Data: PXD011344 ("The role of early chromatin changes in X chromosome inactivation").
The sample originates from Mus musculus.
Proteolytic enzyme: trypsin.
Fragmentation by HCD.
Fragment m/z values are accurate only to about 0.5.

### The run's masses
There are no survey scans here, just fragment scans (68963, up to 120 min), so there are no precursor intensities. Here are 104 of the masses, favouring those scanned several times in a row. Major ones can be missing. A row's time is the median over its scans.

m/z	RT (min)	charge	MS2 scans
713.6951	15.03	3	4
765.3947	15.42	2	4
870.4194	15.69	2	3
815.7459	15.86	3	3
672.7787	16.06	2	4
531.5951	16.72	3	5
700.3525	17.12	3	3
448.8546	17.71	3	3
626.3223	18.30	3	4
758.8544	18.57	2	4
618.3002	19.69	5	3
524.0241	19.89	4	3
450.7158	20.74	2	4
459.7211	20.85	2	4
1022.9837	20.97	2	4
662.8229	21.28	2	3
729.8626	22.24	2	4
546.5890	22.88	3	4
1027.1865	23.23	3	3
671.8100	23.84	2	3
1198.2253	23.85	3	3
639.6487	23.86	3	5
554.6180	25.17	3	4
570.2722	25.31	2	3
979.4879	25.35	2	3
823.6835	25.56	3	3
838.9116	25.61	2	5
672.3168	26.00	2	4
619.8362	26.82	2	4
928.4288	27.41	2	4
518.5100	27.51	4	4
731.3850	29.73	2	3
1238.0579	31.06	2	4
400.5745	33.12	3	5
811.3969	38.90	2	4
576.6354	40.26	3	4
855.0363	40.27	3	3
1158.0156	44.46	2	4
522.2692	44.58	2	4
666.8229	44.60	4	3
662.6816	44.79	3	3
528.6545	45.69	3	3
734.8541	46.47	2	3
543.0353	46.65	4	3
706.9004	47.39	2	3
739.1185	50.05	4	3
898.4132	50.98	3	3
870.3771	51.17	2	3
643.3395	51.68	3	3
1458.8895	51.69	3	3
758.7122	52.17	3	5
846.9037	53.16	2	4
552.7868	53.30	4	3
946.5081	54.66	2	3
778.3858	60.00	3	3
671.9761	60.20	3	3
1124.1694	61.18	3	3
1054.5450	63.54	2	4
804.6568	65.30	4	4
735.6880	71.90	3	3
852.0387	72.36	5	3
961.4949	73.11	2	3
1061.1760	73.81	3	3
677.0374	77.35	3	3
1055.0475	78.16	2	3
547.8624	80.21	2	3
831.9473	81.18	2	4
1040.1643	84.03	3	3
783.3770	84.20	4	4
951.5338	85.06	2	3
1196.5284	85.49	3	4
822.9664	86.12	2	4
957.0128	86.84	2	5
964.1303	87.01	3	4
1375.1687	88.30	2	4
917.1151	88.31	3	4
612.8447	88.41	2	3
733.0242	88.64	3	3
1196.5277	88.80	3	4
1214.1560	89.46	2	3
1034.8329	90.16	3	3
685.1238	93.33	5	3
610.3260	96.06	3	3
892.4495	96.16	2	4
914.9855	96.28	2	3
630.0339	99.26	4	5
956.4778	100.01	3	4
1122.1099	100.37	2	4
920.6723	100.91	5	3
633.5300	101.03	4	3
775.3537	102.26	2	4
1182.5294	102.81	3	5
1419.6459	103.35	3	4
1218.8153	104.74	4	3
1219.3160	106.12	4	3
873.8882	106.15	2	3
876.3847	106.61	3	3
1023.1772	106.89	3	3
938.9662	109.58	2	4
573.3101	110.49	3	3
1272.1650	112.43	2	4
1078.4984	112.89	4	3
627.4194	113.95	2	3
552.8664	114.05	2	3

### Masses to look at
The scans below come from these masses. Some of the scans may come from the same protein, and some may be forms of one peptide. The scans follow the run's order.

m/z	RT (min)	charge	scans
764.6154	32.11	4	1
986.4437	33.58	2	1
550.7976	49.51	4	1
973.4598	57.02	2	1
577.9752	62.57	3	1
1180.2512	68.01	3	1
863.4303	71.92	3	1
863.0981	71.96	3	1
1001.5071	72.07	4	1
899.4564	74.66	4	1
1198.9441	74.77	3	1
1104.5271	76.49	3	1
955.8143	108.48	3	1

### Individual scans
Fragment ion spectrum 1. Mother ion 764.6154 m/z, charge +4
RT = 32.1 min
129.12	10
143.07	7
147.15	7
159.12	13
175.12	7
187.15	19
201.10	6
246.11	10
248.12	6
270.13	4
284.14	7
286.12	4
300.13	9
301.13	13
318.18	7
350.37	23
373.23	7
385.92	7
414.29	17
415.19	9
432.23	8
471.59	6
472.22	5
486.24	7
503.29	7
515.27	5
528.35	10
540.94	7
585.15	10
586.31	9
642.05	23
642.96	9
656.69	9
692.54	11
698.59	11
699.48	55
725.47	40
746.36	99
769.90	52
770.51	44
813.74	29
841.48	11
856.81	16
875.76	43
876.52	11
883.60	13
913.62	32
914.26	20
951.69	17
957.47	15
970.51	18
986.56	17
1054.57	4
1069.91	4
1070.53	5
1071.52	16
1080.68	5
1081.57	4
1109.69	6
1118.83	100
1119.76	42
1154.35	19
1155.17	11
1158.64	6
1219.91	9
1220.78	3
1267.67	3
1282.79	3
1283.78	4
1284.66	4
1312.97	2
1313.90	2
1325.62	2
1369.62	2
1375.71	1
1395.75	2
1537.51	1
Identified fragments: 147.15 is y1, 248.12 is y2, 699.48 is y7, 350.37 is y7^2, 770.51 is y8, 385.92 is y8^2, 841.48 is y9, 1080.68 is y12, 540.94 is y12^2, 656.69 is y20^3, 1118.83 is y23^2, 746.36 is y23^3, 1154.35 is y24^2, 769.90 is y24^3, 1219.91 is y25^2, 813.74 is y25^3, 856.81 is y26^3, 875.76 is y27^3, 913.62 is y28^3, 986.56 is y30^3, 187.15 is b2, 318.18 is b3, 432.23 is b4, 970.51 is b30^3, 129.12 is y1-H2O, 528.35 is y5-NH3, 1109.69 is y23-H2O^2, 300.13 is b3-H2O, 414.29 is b4-H2O, 472.22 is b5-NH3, 1071.52 is b11-H2O, 159.12 is a2, 957.47 is b10-NH3 or y29^3, 1081.57 is y12 isotope
Possible peptides:
* VSMNGEMAPGDEEGKEKEGPAAAAPGPSLTK [almost certain, 99%]

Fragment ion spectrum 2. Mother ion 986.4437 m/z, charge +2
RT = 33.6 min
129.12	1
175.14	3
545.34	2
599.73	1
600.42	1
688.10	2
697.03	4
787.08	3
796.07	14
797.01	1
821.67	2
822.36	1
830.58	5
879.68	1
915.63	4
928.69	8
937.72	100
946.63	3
Identified fragments: -
Possible peptides: not identified

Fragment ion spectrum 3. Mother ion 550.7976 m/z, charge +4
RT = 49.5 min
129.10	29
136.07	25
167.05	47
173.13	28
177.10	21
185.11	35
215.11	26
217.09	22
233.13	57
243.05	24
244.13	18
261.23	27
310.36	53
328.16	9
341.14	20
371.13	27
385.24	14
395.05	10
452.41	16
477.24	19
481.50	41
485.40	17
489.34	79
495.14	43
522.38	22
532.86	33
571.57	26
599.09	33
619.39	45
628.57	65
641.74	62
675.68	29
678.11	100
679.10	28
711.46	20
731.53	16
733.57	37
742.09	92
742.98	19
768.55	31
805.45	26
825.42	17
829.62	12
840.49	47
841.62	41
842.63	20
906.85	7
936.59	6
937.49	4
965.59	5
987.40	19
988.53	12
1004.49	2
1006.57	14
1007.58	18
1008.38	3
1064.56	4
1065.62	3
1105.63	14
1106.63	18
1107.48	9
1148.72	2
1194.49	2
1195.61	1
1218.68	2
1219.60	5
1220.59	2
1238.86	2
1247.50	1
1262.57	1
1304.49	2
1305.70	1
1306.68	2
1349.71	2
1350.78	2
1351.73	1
Identified fragments: 385.24 is y3, 522.38 is y4, 619.39 is y5, 310.36 is y5^2, 829.62 is y7, 571.57 is y10^2, 628.57 is y11^2, 678.11 is y12^2, 452.41 is y12^3, 742.09 is y13^2, 495.14 is y13^3, 532.86 is y14^3, 906.85 is y16^2, 261.23 is b2, 243.05 is b2-H2O, 371.13 is b3-H2O, 233.13 is a2
Possible peptides:
* EMQESIQVNGRVPLPHIPR [almost certain, 99%]

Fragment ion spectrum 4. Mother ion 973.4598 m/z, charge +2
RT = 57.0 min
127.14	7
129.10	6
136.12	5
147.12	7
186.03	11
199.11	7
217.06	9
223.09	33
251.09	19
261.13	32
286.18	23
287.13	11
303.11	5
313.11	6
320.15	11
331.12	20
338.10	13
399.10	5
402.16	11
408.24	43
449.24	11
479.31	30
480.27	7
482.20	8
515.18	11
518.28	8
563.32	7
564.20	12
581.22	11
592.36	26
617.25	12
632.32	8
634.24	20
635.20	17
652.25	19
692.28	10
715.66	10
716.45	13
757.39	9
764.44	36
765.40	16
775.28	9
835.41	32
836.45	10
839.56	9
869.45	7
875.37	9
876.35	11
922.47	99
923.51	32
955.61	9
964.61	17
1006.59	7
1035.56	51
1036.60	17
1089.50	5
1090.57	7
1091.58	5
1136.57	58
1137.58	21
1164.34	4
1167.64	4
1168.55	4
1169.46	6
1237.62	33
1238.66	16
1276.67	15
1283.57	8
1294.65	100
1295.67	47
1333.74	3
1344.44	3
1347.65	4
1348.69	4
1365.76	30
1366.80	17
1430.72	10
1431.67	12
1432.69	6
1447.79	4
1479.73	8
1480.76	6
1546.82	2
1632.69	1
Identified fragments: 147.12 is y1, 261.13 is y3, 408.24 is y4, 479.31 is y5, 592.36 is y6, 764.44 is y8, 835.41 is y9, 922.47 is y10, 1035.56 is y11, 518.28 is y11^2, 1136.57 is y12, 1237.62 is y13, 1294.65 is y14, 1365.76 is y15, 1479.73 is y16, 251.09 is b2, 338.10 is b3, 581.22 is b5, 652.25 is b6, 129.10 is y1-H2O, 186.03 is y2-H2O, 1276.67 is y14-H2O, 1347.65 is y15-H2O, 839.56 is y18-H2O^2, 320.15 is b3-H2O, 449.24 is b4-H2O, 563.32 is b5-H2O, 564.20 is b5-NH3, 634.24 is b6-H2O, 692.28 is b7-NH3, 1006.59 is b10-H2O, 223.09 is a2, 964.61 is parent-H2O^2, 136.12 is Y immonium, 480.27 is y5 isotope, 765.40 is y8 isotope, 836.45 is y9 isotope, 923.51 is y10 isotope, 1036.60 is y11 isotope, 1137.58 is y12 isotope, 1238.66 is y13 isotope, 1295.67 is y14 isotope, 1366.80 is y15 isotope, 1480.76 is y16 isotope
Possible peptides:
* SYSENAGTTLSAGDLAFGGK [almost certain, 99%]

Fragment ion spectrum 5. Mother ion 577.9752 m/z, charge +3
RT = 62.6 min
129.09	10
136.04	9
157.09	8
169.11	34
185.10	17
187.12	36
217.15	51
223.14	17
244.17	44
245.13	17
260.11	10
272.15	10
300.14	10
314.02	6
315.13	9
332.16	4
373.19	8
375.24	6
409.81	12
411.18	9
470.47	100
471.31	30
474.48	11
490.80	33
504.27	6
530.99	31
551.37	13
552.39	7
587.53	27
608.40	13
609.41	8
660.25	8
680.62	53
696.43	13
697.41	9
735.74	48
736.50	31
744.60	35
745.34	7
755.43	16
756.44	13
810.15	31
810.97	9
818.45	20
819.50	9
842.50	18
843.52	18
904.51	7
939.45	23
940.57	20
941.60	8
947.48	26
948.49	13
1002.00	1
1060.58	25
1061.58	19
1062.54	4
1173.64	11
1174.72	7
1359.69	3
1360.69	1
Identified fragments: 375.24 is y3, 504.27 is y4, 818.45 is y7, 409.81 is y7^2, 947.48 is y8, 474.48 is y8^2, 1060.58 is y9, 530.99 is y9^2, 1173.64 is y10, 587.53 is y10^2, 1359.69 is y11, 680.62 is y11^2, 744.60 is y12^2, 810.15 is y13^2, 373.19 is b3, 187.12 is b3^2, 735.74 is b12^2, 157.09 is y1-H2O, 244.17 is y2-H2O, 217.15 is a2, 819.50 is y7 isotope, 948.49 is y8 isotope, 1061.58 is y9 isotope, 1174.72 is y10 isotope, 1360.69 is y11 isotope
Possible peptides:
* IMQWIIEGEKEISR [almost certain, 99%]

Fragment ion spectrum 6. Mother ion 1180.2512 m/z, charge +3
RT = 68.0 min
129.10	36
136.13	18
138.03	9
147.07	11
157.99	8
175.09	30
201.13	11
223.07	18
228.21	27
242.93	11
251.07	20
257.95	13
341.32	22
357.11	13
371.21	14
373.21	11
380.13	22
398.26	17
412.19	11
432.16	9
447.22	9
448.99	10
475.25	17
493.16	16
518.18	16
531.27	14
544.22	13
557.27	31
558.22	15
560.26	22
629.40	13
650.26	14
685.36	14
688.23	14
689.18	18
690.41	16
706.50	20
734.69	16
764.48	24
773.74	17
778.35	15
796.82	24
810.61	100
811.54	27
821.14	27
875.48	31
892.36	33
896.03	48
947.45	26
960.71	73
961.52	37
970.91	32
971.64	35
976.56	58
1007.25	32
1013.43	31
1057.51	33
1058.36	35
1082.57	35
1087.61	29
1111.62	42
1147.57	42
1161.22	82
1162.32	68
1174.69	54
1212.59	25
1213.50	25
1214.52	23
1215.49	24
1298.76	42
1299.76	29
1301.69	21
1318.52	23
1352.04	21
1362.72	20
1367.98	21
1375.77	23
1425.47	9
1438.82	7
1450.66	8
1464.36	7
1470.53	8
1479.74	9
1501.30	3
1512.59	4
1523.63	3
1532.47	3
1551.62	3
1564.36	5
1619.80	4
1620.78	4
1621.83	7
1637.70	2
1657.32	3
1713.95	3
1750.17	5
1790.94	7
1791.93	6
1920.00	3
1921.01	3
Identified fragments: 175.09 is y1, 432.16 is y3, 560.26 is y4, 1111.62 is y9, 1212.59 is y10, 1375.77 is y11, 688.23 is y11^2, 1619.80 is y13, 1007.25 is y16^2, 1425.47 is y23^2, 1564.36 is y25^2, 1147.57 is y28^3, 228.21 is b2, 412.19 is b4, 1790.94 is b15, 896.03 is b15^2, 1920.00 is b16, 960.71 is b16^2, 1082.57 is b18^2, 157.99 is y1-NH3, 947.45 is y15-H2O^2, 557.27 is b5-H2O, 1174.69 is parent-H2O^3, 136.13 is Y immonium, 558.22 is b5-H2O isotope, 1791.93 is b15 isotope, 1921.01 is b16 isotope
Possible peptides:
* VKAIYDIERPDLITYEPFYTSGYEDKQER [almost certain, 98%]

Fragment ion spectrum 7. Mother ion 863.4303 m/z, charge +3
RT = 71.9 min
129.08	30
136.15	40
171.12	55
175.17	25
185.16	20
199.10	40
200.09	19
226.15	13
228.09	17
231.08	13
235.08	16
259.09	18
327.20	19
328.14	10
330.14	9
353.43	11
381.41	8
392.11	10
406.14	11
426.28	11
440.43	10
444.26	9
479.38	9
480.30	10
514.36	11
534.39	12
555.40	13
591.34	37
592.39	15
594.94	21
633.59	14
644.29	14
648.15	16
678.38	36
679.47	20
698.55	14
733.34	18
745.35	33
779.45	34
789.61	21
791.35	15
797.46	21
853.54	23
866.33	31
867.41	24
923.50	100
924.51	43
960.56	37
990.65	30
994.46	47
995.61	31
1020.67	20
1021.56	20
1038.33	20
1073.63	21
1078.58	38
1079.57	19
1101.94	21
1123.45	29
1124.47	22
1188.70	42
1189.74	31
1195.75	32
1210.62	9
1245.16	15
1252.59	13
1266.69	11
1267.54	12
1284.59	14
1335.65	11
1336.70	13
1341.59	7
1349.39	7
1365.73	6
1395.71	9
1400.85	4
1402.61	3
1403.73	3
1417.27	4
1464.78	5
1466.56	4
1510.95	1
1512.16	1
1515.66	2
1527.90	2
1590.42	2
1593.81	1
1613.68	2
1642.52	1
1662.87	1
Identified fragments: 534.39 is y5, 591.34 is y6, 678.38 is y7, 779.45 is y8, 866.33 is y9, 923.50 is y10, 994.46 is y11, 1123.45 is y12, 1252.59 is y13, 199.10 is b2, 327.20 is b4, 426.28 is b5, 789.61 is b8, 960.56 is b10, 1073.63 is b11, 1188.70 is b12, 594.94 is b12^2, 1335.65 is b13, 1464.78 is b14, 733.34 is b14^2, 1593.81 is b15, 797.46 is b15^2, 129.08 is y1-H2O, 171.12 is a2, 592.39 is y6 isotope, 679.47 is y7 isotope, 924.51 is y10 isotope, 995.61 is y11 isotope, 1124.47 is y12 isotope, 1189.74 is b12 isotope
Possible peptides:
* VVAGVLHLGNIDFEEAGSTSGGCNLK picked at isotope +1 [highly likely, 85%]

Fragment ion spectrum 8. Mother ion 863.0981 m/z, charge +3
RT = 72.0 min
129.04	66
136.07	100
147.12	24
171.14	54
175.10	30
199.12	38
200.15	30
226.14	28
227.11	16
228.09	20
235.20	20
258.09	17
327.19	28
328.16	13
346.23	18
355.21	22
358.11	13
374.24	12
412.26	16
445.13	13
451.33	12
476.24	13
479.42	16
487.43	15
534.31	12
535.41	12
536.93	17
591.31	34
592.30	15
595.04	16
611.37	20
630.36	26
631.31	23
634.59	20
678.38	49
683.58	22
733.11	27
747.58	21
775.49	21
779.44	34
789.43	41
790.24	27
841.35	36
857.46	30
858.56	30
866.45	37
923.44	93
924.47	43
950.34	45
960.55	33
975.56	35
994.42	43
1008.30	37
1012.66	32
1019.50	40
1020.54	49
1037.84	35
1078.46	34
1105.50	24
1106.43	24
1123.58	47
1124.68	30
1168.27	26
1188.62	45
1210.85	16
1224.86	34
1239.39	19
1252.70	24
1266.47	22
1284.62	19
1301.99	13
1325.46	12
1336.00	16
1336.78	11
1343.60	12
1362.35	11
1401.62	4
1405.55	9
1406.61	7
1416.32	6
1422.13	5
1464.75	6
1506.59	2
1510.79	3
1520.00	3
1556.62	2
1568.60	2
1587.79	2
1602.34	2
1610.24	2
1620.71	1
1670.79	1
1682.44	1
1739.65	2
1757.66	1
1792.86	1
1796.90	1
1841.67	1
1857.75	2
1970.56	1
Identified fragments: 147.12 is y1, 374.24 is y3, 534.31 is y5, 591.31 is y6, 678.38 is y7, 779.44 is y8, 866.45 is y9, 923.44 is y10, 994.42 is y11, 1123.58 is y12, 1252.70 is y13, 199.12 is b2, 327.19 is b4, 789.43 is b8, 960.55 is b10, 1188.62 is b12, 595.04 is b12^2, 1464.75 is b14, 733.11 is b14^2, 129.04 is y1-H2O, 1105.50 is y12-H2O, 1106.43 is y12-NH3, 171.14 is a2, 857.46 is parent-H2O^3, 592.30 is y6 isotope, 924.47 is y10 isotope, 1124.68 is y12 isotope
Possible peptides:
* VVAGVLHLGNIDFEEAGSTSGGCNLK [almost certain, 99%]

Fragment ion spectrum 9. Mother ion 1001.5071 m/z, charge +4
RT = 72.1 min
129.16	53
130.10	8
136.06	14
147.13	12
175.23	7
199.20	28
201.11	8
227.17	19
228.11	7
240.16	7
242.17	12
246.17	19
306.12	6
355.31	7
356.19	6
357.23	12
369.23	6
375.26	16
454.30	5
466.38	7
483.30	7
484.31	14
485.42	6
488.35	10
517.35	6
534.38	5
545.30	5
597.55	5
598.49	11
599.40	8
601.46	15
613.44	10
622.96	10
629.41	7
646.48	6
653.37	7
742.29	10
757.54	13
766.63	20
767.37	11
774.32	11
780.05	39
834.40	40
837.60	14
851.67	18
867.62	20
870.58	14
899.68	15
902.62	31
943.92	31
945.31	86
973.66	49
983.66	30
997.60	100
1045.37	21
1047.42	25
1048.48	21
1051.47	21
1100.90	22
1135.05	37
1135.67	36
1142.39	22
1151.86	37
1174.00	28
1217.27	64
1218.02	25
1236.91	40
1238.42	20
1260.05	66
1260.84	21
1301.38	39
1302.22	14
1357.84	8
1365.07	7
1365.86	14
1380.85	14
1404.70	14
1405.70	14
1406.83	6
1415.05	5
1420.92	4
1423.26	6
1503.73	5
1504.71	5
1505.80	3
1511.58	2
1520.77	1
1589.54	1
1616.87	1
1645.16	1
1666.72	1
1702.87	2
Identified fragments: 147.13 is y1, 246.17 is y2, 375.26 is y3, 488.35 is y4, 601.46 is y5, 1047.42 is y9, 1404.70 is y12, 1503.73 is y13, 1666.72 is y14, 902.62 is y15^2, 1151.86 is y20^2, 1236.91 is y22^2, 1301.38 is y23^2, 1365.07 is y24^2, 1045.37 is y27^3, 1174.00 is y30^3, 1217.27 is y31^3, 1260.05 is y32^3, 227.17 is b2, 355.31 is b3, 484.31 is b4, 613.44 is b5, 870.58 is b7, 983.66 is b8, 766.63 is b12^2, 851.67 is b14^2, 1051.47 is b18^2, 1100.90 is b19^2, 780.05 is b20^3, 1357.84 is b23^2, 1415.05 is b24^2, 943.92 is b24^3, 1135.05 is b29^3, 129.16 is y1-H2O, 357.23 is y3-H2O, 466.38 is b4-H2O, 199.20 is a2, 834.40 is b21^3 or y14^2, 136.06 is Y immonium, 485.42 is b4 isotope, 1048.48 is y9 isotope, 1405.70 is y12 isotope, 1504.71 is y13 isotope
Possible peptides:
* ILKEEQELYQKEGLGVNEVHYVDNQDCIDLIEVK [almost certain, 99%]

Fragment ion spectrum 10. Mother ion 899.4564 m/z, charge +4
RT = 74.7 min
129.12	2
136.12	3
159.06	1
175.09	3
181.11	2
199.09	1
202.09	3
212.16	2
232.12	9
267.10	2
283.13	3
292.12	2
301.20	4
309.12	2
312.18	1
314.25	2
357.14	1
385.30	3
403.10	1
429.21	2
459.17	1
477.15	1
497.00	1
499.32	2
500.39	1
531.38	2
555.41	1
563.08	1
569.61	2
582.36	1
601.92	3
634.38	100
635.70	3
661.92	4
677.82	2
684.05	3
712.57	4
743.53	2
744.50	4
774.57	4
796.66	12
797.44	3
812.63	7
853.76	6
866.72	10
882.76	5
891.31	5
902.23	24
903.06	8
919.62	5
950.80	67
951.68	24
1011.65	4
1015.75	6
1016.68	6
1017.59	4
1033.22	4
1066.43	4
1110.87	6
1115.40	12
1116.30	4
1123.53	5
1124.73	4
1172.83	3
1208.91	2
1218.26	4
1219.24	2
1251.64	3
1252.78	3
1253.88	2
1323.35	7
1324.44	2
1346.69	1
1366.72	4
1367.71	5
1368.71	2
Identified fragments: 175.09 is y1, 531.38 is y4, 712.57 is y12^2, 796.66 is y14^2, 902.23 is y16^2, 950.80 is y17^2, 634.38 is y17^3, 1066.43 is y19^2, 1172.83 is y21^2, 202.09 is b2, 301.20 is b3, 1123.53 is b10, 1251.64 is b11, 684.05 is b12^2, 283.13 is b3-H2O, 1115.40 is y9 or y20^2, 1124.73 is b10 isotope, 1252.78 is b11 isotope
Possible peptides:
* NSVQPSHLFIQDPTMPPNPAPNPLTQLEEARR [almost certain, 99%]

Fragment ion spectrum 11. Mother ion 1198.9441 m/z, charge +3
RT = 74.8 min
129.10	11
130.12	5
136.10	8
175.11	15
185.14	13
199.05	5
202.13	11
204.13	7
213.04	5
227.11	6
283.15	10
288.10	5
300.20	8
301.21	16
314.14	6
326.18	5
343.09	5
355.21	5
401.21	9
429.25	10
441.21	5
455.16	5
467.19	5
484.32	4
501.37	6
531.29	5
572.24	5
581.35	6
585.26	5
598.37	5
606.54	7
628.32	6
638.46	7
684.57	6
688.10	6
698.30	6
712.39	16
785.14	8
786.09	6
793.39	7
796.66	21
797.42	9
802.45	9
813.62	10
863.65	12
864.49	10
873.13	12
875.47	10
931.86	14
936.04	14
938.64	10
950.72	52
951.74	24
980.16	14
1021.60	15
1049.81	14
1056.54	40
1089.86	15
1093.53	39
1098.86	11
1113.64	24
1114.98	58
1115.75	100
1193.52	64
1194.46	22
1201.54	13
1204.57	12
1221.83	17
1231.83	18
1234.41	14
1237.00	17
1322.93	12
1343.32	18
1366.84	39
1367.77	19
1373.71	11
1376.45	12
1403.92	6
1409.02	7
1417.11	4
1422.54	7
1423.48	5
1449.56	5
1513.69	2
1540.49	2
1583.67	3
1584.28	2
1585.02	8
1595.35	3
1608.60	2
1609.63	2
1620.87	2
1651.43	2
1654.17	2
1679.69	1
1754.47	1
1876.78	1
Same neutral mass as scan 10, in a different charge state and at about the same time. Shared peaks include that scan's b2, b3, y1, y4, y12^2, y14^2 and y17^2.
Identified fragments: 175.11 is y1, 531.29 is y4, 1115.75 is y9, 712.39 is y12^2, 796.66 is y14^2, 950.72 is y17^2, 1114.98 is y20^2, 1237.00 is y22^2, 1584.28 is y28^2, 1056.54 is y28^3, 202.13 is b2, 301.21 is b3, 429.25 is b4, 863.65 is b8, 185.14 is b2-NH3, 283.15 is b3-H2O, 1231.83 is b23-H2O^2, 401.21 is a4, 1366.84 is b12 or y24^2
Possible peptides:
* NSVQPSHLFIQDPTMPPNPAPNPLTQLEEARR [highly likely, 90%]

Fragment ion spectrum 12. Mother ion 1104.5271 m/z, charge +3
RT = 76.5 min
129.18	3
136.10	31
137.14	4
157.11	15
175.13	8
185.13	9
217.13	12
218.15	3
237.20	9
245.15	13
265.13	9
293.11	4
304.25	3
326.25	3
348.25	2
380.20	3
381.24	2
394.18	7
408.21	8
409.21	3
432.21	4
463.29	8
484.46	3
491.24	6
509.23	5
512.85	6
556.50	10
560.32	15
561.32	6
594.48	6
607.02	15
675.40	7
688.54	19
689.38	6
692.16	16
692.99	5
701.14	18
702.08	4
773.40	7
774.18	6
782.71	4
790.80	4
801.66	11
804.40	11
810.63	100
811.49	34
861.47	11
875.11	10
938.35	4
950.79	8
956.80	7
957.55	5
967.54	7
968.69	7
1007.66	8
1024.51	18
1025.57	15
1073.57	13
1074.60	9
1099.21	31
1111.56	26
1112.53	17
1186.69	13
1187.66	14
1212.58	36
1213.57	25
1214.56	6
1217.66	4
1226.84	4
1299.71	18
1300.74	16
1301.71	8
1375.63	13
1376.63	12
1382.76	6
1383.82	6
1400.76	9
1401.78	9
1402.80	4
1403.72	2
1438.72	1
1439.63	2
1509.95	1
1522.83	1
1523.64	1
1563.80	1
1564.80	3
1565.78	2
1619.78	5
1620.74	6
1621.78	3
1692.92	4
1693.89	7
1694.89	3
Relative to scan 6, this peptide measures about 227.17 Da lighter. The peaks in common include that scan's y1, y3, y4, y9, y10, y11, y11^2 and y13. Moved by the same mass: scan 6's b4 to 185.13 (b2 here), b15 to 1563.80 (b13 here), b16 to 1692.92 (b14 here).
Identified fragments: 175.13 is y1, 304.25 is y2, 432.21 is y3, 560.32 is y4, 675.40 is y5, 804.40 is y6, 967.54 is y7, 484.46 is y7^2, 1024.51 is y8, 512.85 is y8^2, 1111.56 is y9, 556.50 is y9^2, 1212.58 is y10, 607.02 is y10^2, 1375.63 is y11, 688.54 is y11^2, 1619.78 is y13, 810.63 is y13^2, 875.11 is y14^2, 1620.74 is y26^2, 185.13 is b2, 348.25 is b3, 463.29 is b4, 861.47 is b7, 1073.57 is b9, 1186.69 is b10, 1299.71 is b11, 1400.76 is b12, 701.14 is b12^2, 1563.80 is b13, 1692.92 is b14, 1382.76 is b12-H2O, 1383.82 is b12-NH3, 773.40 is b13-H2O^2, 157.11 is y1-H2O or a2, 136.10 is Y immonium, 561.32 is y4 isotope, 1025.57 is y8 isotope, 1074.60 is b9 isotope, 1112.53 is y9 isotope, 1213.57 is y10 isotope, 1300.74 is b11 isotope, 1401.78 is b12 isotope
Possible peptides:
* AIYDIERPDLITYEPFYTSGYEDKQER [almost certain, 99%]

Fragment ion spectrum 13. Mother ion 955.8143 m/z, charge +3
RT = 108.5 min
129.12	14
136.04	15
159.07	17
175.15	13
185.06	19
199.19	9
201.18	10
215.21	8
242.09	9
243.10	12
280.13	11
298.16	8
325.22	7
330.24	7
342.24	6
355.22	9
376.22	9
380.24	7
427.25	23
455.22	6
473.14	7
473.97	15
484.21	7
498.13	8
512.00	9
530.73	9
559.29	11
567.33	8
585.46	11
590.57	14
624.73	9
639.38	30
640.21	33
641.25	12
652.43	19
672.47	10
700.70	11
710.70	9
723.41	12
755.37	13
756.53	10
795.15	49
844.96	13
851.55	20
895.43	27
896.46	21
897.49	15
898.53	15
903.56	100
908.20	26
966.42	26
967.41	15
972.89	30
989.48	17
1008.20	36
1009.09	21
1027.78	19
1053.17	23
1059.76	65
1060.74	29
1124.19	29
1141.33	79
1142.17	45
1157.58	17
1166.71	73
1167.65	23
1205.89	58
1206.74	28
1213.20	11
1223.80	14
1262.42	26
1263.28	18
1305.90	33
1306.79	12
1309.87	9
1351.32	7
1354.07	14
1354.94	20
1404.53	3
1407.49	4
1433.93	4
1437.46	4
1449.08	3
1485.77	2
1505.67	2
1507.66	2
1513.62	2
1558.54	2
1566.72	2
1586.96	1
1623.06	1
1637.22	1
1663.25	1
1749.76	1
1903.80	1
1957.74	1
Identified fragments: 175.15 is y1, 652.43 is y11^2, 795.15 is y14^2, 908.20 is y16^2, 972.89 is y17^2, 1008.20 is y18^2, 672.47 is y18^3, 1059.76 is y19^2, 1141.33 is y20^2, 1205.89 is y21^2, 1262.42 is y22^2, 1305.90 is y23^2, 1354.07 is y24^2, 159.07 is b2, 585.46 is b6, 903.56 is b17^2, 559.29 is y5-H2O, 1157.58 is y10-H2O, 325.22 is b4-H2O, 567.33 is b6-H2O, 530.73 is y9^2 or y14^3, 851.55 is y15^2 or b8, 136.04 is Y immonium
Possible peptides:
* SAPSLEYCAELLGLDQDDLRVSLTTR [almost certain, 99%]

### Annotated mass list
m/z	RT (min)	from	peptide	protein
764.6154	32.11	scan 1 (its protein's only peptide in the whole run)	VSMNGEMAPGDEEGKEKEGPAAAAPGPSLTK	Limch1 (rests on one peptide)
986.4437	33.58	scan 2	not assigned	-
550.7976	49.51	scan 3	EMQESIQVNGRVPLPHIPR	Axin1
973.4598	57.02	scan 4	SYSENAGTTLSAGDLAFGGK	Axin1
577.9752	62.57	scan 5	IMQWIIEGEKEISR	Axin1
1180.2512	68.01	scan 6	VKAIYDIERPDLITYEPFYTSGYEDKQER	Ablim1
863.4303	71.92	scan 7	VVAGVLHLGNIDFEEAGSTSGGCNLK picked at isotope +1	Myo6
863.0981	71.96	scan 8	VVAGVLHLGNIDFEEAGSTSGGCNLK	Myo6
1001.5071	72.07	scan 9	ILKEEQELYQKEGLGVNEVHYVDNQDCIDLIEVK	Myo6
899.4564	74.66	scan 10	NSVQPSHLFIQDPTMPPNPAPNPLTQLEEARR	Axin1
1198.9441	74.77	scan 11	NSVQPSHLFIQDPTMPPNPAPNPLTQLEEARR	Axin1
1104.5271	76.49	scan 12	AIYDIERPDLITYEPFYTSGYEDKQER	Ablim1
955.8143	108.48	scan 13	SAPSLEYCAELLGLDQDDLRVSLTTR	Myo6

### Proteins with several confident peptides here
- Scans 3, 4, 5, 10 and 11: 4 peptides of Axin-1 (Axin1, O35625). These scans cover residues 355-373, 574-593, 628-641 and 682-713 of its 863 residues.
- Scans 6 and 12: 2 peptides of Actin-binding LIM protein 1 (Ablim1, Q8K4G5). These scans cover residues 436-464 of its 861 residues.
- Scans 7, 8, 9 and 13: 3 peptides of Unconventional myosin-VI (Myo6, Q64331). These scans cover residues 340-365, 368-393 and 488-521 of its 1262 residues.